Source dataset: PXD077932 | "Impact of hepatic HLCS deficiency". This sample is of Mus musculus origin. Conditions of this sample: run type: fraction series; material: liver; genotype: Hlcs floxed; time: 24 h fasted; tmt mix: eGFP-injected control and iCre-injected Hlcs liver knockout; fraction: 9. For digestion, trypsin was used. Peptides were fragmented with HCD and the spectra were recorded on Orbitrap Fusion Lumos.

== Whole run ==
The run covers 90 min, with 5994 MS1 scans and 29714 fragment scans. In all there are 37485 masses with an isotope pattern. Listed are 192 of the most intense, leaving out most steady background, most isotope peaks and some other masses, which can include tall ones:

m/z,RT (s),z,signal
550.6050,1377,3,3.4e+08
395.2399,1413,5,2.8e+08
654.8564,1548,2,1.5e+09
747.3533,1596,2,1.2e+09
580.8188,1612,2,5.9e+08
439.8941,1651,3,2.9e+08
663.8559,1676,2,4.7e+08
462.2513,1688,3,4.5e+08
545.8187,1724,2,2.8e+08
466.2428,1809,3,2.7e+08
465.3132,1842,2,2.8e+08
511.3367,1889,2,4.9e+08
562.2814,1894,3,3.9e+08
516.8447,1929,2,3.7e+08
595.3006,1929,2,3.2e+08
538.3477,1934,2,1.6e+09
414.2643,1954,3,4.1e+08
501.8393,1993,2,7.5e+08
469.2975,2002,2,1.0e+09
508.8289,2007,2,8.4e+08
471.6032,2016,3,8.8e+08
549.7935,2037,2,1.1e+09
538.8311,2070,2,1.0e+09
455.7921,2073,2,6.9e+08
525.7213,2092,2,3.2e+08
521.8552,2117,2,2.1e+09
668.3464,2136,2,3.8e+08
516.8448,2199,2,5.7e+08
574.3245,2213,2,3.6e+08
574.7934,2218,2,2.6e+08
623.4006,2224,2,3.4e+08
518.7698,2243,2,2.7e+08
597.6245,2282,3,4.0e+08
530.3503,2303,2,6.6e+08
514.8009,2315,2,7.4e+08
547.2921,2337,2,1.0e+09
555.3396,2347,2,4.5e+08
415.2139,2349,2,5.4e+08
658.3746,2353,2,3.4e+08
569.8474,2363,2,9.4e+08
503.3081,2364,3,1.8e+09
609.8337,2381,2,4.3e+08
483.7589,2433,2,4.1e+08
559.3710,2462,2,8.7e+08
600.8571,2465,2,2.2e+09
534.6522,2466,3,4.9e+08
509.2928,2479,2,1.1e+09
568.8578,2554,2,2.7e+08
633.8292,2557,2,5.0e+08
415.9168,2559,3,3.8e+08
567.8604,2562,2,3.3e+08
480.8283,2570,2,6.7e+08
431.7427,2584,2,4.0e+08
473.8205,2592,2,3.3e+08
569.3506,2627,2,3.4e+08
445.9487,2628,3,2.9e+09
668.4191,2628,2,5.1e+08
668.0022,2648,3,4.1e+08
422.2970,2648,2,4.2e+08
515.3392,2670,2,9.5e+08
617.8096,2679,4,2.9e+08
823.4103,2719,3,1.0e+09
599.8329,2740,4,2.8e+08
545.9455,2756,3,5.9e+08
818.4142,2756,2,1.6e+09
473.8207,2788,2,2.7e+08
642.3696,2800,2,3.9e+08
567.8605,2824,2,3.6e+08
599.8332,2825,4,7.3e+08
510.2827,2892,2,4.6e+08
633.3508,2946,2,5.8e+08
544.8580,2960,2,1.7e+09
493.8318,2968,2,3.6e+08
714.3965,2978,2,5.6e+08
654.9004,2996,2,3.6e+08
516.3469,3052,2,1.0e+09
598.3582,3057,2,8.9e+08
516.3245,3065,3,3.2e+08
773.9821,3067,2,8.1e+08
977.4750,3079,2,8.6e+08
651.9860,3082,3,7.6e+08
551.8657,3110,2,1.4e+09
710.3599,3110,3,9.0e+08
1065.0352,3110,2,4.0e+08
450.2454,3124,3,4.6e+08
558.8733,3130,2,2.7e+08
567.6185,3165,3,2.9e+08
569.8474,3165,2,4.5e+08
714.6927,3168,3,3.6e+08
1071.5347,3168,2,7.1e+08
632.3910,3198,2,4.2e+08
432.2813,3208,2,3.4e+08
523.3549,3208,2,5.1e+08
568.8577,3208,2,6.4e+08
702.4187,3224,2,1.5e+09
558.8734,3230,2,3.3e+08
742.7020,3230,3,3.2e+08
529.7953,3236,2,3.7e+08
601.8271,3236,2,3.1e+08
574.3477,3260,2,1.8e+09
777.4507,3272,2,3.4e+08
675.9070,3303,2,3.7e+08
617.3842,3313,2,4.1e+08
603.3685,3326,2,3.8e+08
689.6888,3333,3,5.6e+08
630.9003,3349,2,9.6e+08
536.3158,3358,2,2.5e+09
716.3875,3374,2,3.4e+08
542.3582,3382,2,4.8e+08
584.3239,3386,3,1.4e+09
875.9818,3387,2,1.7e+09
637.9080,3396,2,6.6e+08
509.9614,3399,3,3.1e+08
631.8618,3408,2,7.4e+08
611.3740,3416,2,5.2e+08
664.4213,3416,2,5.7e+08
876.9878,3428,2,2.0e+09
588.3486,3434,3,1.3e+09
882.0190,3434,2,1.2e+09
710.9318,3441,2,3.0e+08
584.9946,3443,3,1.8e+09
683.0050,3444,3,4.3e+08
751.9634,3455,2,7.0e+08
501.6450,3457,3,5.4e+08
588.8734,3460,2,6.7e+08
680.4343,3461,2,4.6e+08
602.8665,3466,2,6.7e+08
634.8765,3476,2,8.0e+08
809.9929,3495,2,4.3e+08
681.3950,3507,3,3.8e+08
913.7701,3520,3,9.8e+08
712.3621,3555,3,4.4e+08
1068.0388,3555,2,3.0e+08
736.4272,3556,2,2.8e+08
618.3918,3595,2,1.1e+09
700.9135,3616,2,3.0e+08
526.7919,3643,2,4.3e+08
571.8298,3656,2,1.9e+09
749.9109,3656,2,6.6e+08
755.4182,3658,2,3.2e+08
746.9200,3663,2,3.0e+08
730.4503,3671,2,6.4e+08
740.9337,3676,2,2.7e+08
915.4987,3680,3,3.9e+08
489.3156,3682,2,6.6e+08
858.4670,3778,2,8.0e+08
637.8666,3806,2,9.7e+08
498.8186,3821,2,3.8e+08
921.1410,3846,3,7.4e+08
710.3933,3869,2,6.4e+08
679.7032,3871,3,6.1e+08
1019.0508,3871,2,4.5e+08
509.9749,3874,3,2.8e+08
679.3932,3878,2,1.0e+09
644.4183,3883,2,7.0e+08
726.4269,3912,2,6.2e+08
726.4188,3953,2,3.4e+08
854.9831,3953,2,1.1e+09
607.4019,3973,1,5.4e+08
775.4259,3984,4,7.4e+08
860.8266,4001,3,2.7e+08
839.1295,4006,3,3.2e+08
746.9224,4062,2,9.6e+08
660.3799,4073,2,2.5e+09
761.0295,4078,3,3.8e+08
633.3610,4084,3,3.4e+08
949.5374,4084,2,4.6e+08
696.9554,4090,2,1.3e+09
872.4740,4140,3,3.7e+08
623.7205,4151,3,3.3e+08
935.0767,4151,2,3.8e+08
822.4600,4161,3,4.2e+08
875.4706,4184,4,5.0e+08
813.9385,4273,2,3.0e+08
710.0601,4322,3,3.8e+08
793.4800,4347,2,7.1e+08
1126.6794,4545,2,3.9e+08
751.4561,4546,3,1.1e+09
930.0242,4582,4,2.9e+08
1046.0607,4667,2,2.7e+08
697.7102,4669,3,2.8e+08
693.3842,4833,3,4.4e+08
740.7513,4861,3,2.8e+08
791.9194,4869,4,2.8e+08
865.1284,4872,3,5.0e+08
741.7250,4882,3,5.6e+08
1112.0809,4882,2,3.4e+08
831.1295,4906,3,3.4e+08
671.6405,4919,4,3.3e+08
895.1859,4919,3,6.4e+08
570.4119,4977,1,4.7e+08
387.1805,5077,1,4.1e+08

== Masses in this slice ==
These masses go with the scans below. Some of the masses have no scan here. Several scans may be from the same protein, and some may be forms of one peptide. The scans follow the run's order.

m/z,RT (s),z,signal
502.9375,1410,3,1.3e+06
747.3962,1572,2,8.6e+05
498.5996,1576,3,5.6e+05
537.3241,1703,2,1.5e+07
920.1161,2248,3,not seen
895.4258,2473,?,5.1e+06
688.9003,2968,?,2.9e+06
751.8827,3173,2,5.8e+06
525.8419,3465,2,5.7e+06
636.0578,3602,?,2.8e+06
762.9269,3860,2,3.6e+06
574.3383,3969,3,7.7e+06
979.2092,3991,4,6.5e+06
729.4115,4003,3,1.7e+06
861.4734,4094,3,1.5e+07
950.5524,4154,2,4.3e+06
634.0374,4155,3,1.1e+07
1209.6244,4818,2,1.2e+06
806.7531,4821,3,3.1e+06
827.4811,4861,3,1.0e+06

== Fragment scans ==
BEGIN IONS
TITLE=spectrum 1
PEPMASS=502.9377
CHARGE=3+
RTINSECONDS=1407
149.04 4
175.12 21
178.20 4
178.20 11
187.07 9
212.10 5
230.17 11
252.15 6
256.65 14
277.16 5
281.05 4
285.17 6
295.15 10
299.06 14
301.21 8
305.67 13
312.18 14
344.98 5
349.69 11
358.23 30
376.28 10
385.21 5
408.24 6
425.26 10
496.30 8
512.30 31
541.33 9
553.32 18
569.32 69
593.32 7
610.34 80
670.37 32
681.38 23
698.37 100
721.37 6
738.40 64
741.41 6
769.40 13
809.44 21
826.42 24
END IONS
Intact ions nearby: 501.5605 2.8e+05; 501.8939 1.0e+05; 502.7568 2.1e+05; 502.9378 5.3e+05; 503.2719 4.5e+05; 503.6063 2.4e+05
Peptide: [+229.1629]-AGPGGEAGAGGALHR
P(correct): 0.99
Explained peaks:
mz,ion
698.37,b6
610.34,y6
569.32,b5
738.40,y8
670.37,a6
512.30,b4
358.23,b2
826.42,b8
681.38,y7
175.12,y1
809.44,y9
553.32,y5
312.18,y2
305.67,y6²⁺
769.40,b7
230.17,whole tag
425.26,y3
295.15,y2-NH3
187.07,internal GE
541.33,a5
301.21,b1
496.30,y4
593.32,y6-NH3
408.24,y3-NH3
721.37,y8-NH3
741.41,a7
277.16,y5²⁺
212.10,internal GPG

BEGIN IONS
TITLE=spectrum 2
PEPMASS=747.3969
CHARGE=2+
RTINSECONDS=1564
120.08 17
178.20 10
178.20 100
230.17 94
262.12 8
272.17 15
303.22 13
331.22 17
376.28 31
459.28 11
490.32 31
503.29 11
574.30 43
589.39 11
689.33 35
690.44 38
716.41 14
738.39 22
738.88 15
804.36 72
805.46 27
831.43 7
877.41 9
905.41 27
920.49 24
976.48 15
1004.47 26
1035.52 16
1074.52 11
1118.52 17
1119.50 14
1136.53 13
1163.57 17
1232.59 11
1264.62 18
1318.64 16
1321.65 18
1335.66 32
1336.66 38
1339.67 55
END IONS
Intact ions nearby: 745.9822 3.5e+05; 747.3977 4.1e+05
Peptide: [+229.1629]-TQDDDTVNK[+229.1629]
P(correct): 0.99
Explained peaks:
mz,ion
230.17,whole tag
804.36,b5
574.30,b3
690.44,y4
689.33,b4
490.32,y2
376.28,y1
805.46,y5
905.41,b6
1004.47,b7
920.49,y6
738.39,parent-H2O²⁺
331.22,b1
1118.52,b8
1163.57,y8
1035.52,y7
976.48,a7
738.88,parent-NH3²⁺
303.22,a1
589.39,y3
459.28,b2
877.41,a6

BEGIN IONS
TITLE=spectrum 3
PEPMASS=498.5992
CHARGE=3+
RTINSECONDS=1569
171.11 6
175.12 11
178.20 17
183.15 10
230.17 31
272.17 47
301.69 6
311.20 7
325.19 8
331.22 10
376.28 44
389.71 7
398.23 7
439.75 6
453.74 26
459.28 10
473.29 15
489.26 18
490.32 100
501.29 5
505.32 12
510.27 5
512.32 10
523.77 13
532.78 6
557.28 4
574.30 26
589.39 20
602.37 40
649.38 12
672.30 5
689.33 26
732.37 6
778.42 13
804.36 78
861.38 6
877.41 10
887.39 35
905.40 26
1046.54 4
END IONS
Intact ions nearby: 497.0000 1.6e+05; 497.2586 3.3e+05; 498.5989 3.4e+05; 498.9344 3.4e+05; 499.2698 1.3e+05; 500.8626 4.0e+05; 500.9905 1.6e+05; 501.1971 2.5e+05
The same neutral mass as scan 2, at another charge and at about the same time. Recurring here: scan 2's b2, b3, b4, b5, b6, y1, y2 and y3.
Peptide: [+229.1629]-TQDDDTVNK[+229.1629]
P(correct): 0.99
Explained peaks:
mz,ion
490.32,y2
804.36,b5
376.28,y1
887.39,b6-H2O
230.17,whole tag
574.30,b3
689.33,b4
905.40,b6
589.39,y3
473.29,y2-NH3
459.28,b2
877.41,a6
331.22,b1
672.30,b4-NH3
557.28,b3-NH3

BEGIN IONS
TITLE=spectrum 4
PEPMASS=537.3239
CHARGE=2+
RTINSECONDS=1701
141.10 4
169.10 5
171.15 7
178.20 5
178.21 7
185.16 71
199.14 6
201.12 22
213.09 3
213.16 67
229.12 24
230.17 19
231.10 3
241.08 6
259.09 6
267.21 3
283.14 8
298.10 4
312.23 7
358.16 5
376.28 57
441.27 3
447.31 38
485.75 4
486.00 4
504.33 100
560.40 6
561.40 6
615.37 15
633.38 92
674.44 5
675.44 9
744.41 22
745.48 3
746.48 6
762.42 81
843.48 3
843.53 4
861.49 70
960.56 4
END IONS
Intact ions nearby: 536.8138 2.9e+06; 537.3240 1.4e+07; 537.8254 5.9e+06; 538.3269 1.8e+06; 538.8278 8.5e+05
Peptide: IVVEEGAK[+229.1629]
P(correct): 0.99
Explained peaks:
mz,ion
504.33,y3
633.38,y4
762.42,y5
185.16,a2
861.49,y6
213.16,b2
376.28,y1
447.31,y2
229.12,internal VE
744.41,y5-H2O
201.12,internal VE-CO
230.17,whole tag
615.37,y4-H2O
312.23,b3
171.15,internal VV-CO
259.09,internal EE
241.08,internal EE-H2O
199.14,internal VV
358.16,internal VEE
960.56,y7
231.10,internal EE-CO
441.27,b4
843.48,y6-H2O

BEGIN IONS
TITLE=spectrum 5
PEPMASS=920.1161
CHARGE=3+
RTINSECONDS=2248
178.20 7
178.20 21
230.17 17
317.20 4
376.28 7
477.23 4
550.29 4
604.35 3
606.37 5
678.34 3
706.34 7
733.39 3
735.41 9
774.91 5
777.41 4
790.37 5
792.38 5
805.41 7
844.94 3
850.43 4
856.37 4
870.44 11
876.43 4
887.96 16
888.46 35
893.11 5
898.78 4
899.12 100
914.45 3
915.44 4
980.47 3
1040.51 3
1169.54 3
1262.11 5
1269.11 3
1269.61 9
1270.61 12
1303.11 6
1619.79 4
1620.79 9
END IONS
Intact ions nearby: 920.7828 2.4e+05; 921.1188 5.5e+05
Peptide: [+229.1629]-SC[+57.0215]TQVDPEM[+15.9949]EEK[+229.1629]DEETK[+229.1629]
P(correct): 0.99
Explained peaks:
mz,ion
230.17,whole tag
735.41,y4
706.34,b4
376.28,y1
805.41,b5
606.37,y3
317.20,b1
477.23,b2
898.78,parent-CH4SO³⁺
777.41,a5
850.43,y5
550.29,a3
604.35,y6²⁺
733.39,y8²⁺
914.45,parent-NH3³⁺
678.34,a4

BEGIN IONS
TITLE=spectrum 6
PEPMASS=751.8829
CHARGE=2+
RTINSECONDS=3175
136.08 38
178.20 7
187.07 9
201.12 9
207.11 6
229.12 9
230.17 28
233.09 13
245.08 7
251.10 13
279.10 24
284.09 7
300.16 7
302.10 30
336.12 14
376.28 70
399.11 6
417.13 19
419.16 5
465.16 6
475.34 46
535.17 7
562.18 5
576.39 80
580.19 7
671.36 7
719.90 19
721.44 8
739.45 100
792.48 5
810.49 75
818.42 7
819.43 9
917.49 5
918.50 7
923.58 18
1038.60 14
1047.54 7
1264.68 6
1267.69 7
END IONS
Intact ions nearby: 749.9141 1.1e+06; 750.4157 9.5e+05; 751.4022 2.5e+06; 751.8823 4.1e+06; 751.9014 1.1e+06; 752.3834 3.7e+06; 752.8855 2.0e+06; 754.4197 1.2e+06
Peptide: YDGEDLAYTVK[+229.1629]
P(correct): 0.99
Explained peaks:
mz,ion
739.45,y4
576.39,y3
810.49,y5
376.28,y1
475.34,y2
136.08,Y immonium
302.10,internal DGE
230.17,whole tag
279.10,b2
417.13,internal DGED
923.58,y6
1038.60,y7
336.12,b3
251.10,a2
201.12,internal TV
229.12,internal DL
187.07,internal GE
721.44,y4-H2O
300.16,internal DLA
580.19,b5
284.09,internal DGE-H2O
245.08,internal ED
465.16,b4
792.48,y5-H2O
562.18,b5-H2O

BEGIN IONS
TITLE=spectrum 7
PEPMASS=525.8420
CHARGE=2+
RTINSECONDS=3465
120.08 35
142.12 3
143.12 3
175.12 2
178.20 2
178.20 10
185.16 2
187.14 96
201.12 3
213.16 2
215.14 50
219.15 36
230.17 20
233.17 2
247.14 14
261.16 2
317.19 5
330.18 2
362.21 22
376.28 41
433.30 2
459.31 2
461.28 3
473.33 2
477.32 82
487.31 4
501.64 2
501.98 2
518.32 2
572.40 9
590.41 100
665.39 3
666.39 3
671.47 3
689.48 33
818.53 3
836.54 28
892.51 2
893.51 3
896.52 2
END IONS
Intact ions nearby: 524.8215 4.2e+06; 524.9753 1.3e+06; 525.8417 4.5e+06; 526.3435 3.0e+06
Peptide: TIFVLTK[+229.1629]
P(correct): 0.99
Explained peaks:
mz,ion
590.41,y3
187.14,a2
477.32,y2
215.14,b2
376.28,y1
219.15,internal FV-CO
120.08,F immonium
689.48,y4
836.54,y5
362.21,b3
230.17,whole tag
247.14,internal FV
572.40,y3-H2O
818.53,y5-H2O
461.28,b4
671.47,y4-H2O
261.16,internal IF
459.31,y2-H2O
185.16,internal VL-CO
213.16,internal VL
233.17,internal IF-CO

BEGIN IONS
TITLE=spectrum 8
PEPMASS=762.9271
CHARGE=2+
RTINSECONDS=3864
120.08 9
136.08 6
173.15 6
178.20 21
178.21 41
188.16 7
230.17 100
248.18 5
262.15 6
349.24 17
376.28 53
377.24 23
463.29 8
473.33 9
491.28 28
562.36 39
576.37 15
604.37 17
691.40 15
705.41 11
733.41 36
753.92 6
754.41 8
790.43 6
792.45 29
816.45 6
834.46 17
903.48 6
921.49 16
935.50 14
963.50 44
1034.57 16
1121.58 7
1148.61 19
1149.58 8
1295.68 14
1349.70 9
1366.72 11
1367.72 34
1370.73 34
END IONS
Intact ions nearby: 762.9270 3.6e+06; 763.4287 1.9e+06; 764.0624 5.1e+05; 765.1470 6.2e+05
Peptide: [+229.1629]-FNLETEWK[+229.1629]
P(correct): 0.99
Explained peaks:
mz,ion
230.17,whole tag
376.28,y1
963.50,b6
562.36,y2
733.41,b4
792.45,y4
491.28,b2
377.24,b1
1148.61,y7
834.46,b5
349.24,a1
604.37,b3
921.49,y5
1034.57,y6
691.40,y3
576.37,a3
935.50,a6
705.41,a4
120.08,F immonium
1149.58,b7
463.29,a2
754.41,parent-NH3²⁺
1121.58,a7
753.92,parent-H2O²⁺
903.48,y5-H2O
816.45,b5-H2O

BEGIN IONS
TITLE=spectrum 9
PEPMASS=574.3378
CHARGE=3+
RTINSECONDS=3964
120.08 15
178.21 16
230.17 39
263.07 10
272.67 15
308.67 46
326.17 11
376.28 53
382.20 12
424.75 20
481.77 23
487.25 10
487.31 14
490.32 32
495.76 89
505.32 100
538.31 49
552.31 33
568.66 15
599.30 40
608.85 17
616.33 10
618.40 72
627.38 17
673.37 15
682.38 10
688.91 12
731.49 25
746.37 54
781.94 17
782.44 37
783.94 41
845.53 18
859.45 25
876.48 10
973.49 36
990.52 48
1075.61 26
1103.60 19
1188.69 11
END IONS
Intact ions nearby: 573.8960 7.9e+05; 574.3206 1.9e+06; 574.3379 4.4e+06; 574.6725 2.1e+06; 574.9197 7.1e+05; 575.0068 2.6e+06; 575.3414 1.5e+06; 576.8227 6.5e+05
Peptide: [+229.1629]-DRDFLNLLEK[+229.1629]
P(correct): 0.99
Explained peaks:
mz,ion
505.32,y2
495.76,b6²⁺
618.40,y3
746.37,b4-NH3
376.28,y1
990.52,b6
308.67,b3²⁺
599.30,b3-NH3
230.17,whole tag
973.49,b6-NH3
552.31,b7²⁺
1075.61,a7
731.49,y4
859.45,b5-NH3
1103.60,b7
845.53,y5
608.85,b8²⁺
120.08,F immonium
568.66,parent-NH3³⁺
673.37,b9²⁺
487.31,y2-H2O
688.91,y9²⁺
382.20,b4²⁺
487.25,b6-NH3²⁺
876.48,b5
616.33,b3

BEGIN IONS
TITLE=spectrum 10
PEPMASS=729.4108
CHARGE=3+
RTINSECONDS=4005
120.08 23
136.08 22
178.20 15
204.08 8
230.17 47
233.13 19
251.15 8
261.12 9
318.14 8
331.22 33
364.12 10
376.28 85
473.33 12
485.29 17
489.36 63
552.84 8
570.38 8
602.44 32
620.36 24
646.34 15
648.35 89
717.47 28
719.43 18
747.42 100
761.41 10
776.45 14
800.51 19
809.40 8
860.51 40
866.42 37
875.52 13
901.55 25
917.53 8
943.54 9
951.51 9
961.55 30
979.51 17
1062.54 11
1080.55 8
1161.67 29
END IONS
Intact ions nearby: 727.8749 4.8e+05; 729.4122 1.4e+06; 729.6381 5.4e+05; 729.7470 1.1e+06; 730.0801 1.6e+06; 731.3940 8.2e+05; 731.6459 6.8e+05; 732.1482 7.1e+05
Peptide: [+229.1629]-TPGYVITPYTM[+15.9949]DLLK[+229.1629]
P(correct): 0.99
Explained peaks:
mz,ion
747.42,b5
648.35,b4
376.28,y1
489.36,y2
230.17,whole tag
860.51,b6
331.22,b1
602.44,y3
961.55,b7
1161.67,y8-CH4SO
717.47,y4
901.55,y6-CH4SO
620.36,a4
136.08,Y immonium
800.51,y5-CH4SO
233.13,internal PY-CO
719.43,a5
485.29,b3
364.12,internal TM[+15.9949]D
943.54,b7-H2O
261.12,internal PY
318.14,internal PGY

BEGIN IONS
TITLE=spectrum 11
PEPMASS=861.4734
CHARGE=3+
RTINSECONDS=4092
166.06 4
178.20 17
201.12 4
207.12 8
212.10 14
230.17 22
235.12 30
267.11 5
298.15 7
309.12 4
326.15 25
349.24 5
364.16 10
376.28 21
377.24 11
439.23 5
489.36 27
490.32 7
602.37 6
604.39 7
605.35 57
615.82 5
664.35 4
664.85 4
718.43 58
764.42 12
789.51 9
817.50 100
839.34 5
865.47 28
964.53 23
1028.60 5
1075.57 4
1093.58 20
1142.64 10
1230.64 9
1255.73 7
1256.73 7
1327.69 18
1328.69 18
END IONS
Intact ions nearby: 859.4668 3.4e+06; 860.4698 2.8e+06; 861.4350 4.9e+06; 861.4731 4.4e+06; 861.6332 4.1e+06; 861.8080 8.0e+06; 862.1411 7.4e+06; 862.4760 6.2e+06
Peptide: [+229.1629]-FIDLVPNNLPHEVTC[+57.0215]DIK[+229.1629]
P(correct): 0.99
Explained peaks:
mz,ion
817.50,b5
718.43,b4
605.35,b3
235.12,internal PH
865.47,y5
489.36,y2
326.15,internal PNN
964.53,y6
230.17,whole tag
376.28,y1
1093.58,y7
1328.69,y9 iso1
1327.69,y9
212.10,internal PN
764.42,y4
377.24,b1
364.16,internal PHE
1142.64,b8
789.51,a5
1230.64,y8
207.12,internal PH-CO
604.39,y3
1256.73,b9 iso1
1255.73,b9
490.32,b2
267.11,internal HE
439.23,internal PNNL
349.24,a1
615.82,y8²⁺
1028.60,b7
664.85,y9²⁺ iso1
1075.57,y7-H2O
664.35,y9²⁺
201.12,internal VT

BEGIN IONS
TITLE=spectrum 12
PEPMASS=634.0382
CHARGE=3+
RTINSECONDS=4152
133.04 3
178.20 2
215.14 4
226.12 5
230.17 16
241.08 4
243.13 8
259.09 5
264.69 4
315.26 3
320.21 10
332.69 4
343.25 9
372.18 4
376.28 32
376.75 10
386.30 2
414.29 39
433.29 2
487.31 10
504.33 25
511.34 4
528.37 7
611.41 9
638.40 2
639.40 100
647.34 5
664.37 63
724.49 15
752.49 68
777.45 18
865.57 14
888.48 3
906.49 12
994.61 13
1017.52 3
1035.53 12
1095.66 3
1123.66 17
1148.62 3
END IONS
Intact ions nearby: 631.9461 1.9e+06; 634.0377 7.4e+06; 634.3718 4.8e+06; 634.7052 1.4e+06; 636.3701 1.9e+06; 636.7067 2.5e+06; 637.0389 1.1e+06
Peptide: [+229.1629]-LAPQILEEIC[+57.0215]QK[+229.1629]
P(correct): 0.99
Explained peaks:
mz,ion
639.40,b4
752.49,b5
664.37,y3
414.29,b2
376.28,y1
504.33,y2
777.45,y4
1123.66,b8
230.17,whole tag
724.49,a5
865.57,b6
994.61,b7
1035.53,y6
906.49,y5
487.31,y2-NH3
611.41,a4
343.25,b1
243.13,internal LE
259.09,internal EE
226.12,internal PQ
647.34,y3-NH3
215.14,internal LE-CO
332.69,y3²⁺
372.18,internal LEE
241.08,internal EE-H2O
511.34,b3
1017.52,y6-H2O
1148.62,y7
888.48,y5-H2O
133.04,C(cam) immonium
1095.66,a8
315.26,a1
386.30,a2

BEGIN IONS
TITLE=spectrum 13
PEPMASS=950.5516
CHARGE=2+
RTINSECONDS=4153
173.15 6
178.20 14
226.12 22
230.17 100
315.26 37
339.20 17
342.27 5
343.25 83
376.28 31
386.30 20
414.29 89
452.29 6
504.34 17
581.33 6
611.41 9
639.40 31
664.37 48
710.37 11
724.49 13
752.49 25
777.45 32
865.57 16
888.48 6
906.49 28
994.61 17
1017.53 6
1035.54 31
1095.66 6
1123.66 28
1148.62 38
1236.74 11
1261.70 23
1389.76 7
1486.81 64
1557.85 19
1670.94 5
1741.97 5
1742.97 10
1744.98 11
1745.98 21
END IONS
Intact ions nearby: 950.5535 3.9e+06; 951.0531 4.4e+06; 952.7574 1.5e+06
The same neutral mass as scan 12, in a different charge state and at about the same time. Recurring here: that scan's b8, y1, y2, y3, y4, y5, y6 and y7.
Peptide: [+229.1629]-LAPQILEEIC[+57.0215]QK[+229.1629]
P(correct): 0.99
Explained peaks:
mz,ion
230.17,whole tag
414.29,b2
343.25,b1
1486.81,y10
664.37,y3
1148.62,y7
315.26,a1
777.45,y4
639.40,b4
1035.54,y6
376.28,y1
1123.66,b8
906.49,y5
752.49,b5
1261.70,y8
226.12,internal PQ
386.30,a2
1557.85,y11
504.34,y2
994.61,b7
339.20,internal PQI
865.57,b6
724.49,a5
1236.74,b9
710.37,internal PQILEE
611.41,a4
1389.76,y9
1017.53,y6-H2O
1095.66,a8
888.48,y5-H2O
581.33,internal PQILE
452.29,internal PQIL

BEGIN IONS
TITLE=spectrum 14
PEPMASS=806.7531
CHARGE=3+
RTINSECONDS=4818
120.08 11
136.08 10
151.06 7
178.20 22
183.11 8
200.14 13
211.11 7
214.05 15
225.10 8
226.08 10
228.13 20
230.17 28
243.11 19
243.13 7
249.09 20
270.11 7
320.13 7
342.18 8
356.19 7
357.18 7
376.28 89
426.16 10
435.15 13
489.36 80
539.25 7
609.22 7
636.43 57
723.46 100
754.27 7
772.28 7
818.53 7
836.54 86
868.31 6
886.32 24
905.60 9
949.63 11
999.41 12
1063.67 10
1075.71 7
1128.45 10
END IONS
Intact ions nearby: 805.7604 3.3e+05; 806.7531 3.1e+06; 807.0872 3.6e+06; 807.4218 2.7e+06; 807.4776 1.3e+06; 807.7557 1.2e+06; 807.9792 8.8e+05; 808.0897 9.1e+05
Peptide: TM[+15.9949]ADSSYNLEVQNILSFLK[+229.1629]
P(correct): 0.99
Explained peaks:
mz,ion
723.46,y4
376.28,y1
836.54,y5
489.36,y2
636.43,y3
230.17,whole tag
886.32,b8
228.13,internal NL
249.09,b2
243.11,internal QN
435.15,b4
200.14,internal NL-CO
999.41,b9
120.08,F immonium
949.63,y6
1063.67,y7
1128.45,b10
136.08,Y immonium
342.18,internal VQN
320.13,b3
772.28,b7
357.18,internal NLE
818.53,y5-H2O
243.13,internal LE
609.22,b6
754.27,b7-H2O
356.19,internal QNI
868.31,b8-H2O

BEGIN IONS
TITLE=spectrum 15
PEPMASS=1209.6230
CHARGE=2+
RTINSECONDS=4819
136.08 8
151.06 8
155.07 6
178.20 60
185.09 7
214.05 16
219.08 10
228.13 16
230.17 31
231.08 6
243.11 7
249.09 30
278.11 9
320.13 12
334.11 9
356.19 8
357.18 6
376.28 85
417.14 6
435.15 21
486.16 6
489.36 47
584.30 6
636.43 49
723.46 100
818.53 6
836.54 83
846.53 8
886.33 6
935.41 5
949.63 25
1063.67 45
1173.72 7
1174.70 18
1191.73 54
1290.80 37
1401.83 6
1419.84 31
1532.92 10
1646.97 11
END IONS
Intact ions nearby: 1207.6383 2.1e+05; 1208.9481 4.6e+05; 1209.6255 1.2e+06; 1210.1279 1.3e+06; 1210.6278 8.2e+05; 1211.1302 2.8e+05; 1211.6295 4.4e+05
The same neutral mass as scan 14, in a different charge state and at about the same time. Shared peaks include that scan's b8, y1, y2, y3, y4, y5, y6 and y7.
Peptide: TM[+15.9949]ADSSYNLEVQNILSFLK[+229.1629]
P(correct): 0.99
Explained peaks:
mz,ion
723.46,y4
376.28,y1
836.54,y5
1191.73,y8
636.43,y3
489.36,y2
1063.67,y7
1290.80,y9
230.17,whole tag
1419.84,y10
249.09,b2
949.63,y6
435.15,b4
1174.70,y8-NH3
228.13,internal NL
320.13,b3
1646.97,y12
219.08,internal M[+15.9949]A
1532.92,y11
278.11,internal YN
334.11,internal M[+15.9949]AD
136.08,Y immonium
356.19,internal QNI
185.09,b2-CH4SO
1173.72,y8-H2O
243.11,internal QN
1401.83,y10-H2O
886.33,b8
357.18,internal NLE
231.08,b2-H2O
818.53,y5-H2O
417.14,b4-H2O
935.41,b9-CH4SO

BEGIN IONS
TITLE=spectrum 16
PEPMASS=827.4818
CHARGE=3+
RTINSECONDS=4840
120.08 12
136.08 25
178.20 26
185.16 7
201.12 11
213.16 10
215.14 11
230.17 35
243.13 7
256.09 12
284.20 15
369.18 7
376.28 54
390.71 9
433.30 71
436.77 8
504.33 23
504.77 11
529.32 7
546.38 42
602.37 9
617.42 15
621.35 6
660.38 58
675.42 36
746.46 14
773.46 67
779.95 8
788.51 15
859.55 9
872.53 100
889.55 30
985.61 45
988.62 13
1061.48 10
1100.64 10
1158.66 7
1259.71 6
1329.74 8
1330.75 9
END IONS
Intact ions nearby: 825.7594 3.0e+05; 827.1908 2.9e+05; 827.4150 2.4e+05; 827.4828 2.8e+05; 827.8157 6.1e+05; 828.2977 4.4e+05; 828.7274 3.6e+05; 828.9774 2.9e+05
Peptide: [+229.1629]-TITDIVLN[+0.9840]GTAYVTLEIGK[+229.1629]
P(correct): 0.98
Explained peaks:
mz,ion
872.53,b6
433.30,y2
773.46,b5
660.38,b4
376.28,y1
985.61,b7
546.38,y3
675.42,y4
230.17,whole tag
889.55,y6
136.08,Y immonium
788.51,y5
988.62,y7
215.14,internal IT
201.12,internal VT
1100.64,b8
213.16,internal IV
1330.75,b11 iso1
1329.74,b11
436.77,y6-NH3²⁺
243.13,internal LE
185.16,internal IV-CO

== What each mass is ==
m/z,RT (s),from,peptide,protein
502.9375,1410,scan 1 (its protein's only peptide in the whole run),[+229.1629]-AGPGGEAGAGGALHR,Znf219 (rests on one peptide)
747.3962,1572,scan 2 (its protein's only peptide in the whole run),[+229.1629]-TQDDDTVNK[+229.1629],Ppip5k2 (rests on one peptide)
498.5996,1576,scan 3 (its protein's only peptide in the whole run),[+229.1629]-TQDDDTVNK[+229.1629],Ppip5k2 (rests on one peptide)
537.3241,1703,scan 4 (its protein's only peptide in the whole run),IVVEEGAK[+229.1629],Pdhx (rests on one peptide)
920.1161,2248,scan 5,[+229.1629]-SC[+57.0215]TQVDPEM[+15.9949]EEK[+229.1629]DEETK[+229.1629],Fndc3a
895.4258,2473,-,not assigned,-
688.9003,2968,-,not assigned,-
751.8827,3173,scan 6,YDGEDLAYTVK[+229.1629],Fndc3a
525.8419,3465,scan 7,TIFVLTK[+229.1629],Opa1 (or a close relative)
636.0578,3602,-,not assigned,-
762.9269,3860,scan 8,[+229.1629]-FNLETEWK[+229.1629],Opa1
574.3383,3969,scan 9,[+229.1629]-DRDFLNLLEK[+229.1629],Cyp2c54
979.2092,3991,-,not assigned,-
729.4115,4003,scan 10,[+229.1629]-TPGYVITPYTM[+15.9949]DLLK[+229.1629],Qars1
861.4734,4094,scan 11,[+229.1629]-FIDLVPNNLPHEVTC[+57.0215]DIK[+229.1629],Cyp2c54
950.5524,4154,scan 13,[+229.1629]-LAPQILEEIC[+57.0215]QK[+229.1629],A1cf
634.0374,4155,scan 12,[+229.1629]-LAPQILEEIC[+57.0215]QK[+229.1629],A1cf
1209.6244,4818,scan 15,TM[+15.9949]ADSSYNLEVQNILSFLK[+229.1629],Fermt2
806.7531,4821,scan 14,TM[+15.9949]ADSSYNLEVQNILSFLK[+229.1629],Fermt2
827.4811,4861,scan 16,[+229.1629]-TITDIVLN[+0.9840]GTAYVTLEIGK[+229.1629],Decr1

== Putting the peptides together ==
- Scans 5 and 6: 2 peptides of Fibronectin type-III domain-containing protein 3A (Fndc3a, Q8BX90). These scans cover residues 244-260 and 518-528 of its 1198 residues.
- Scans 7 and 8: 2 peptides of Dynamin-like GTPase OPA1, mitochondrial (Opa1, P58281). These scans cover residues 462-468 and 572-579 of its 960 residues. 1 of the peptides could also come from a close relative.
- Scans 9 and 11: 2 peptides of Cytochrome P450 2C54 (Cyp2c54, Q6XVG2). These scans cover residues 191-200 and 358-375 of its 490 residues.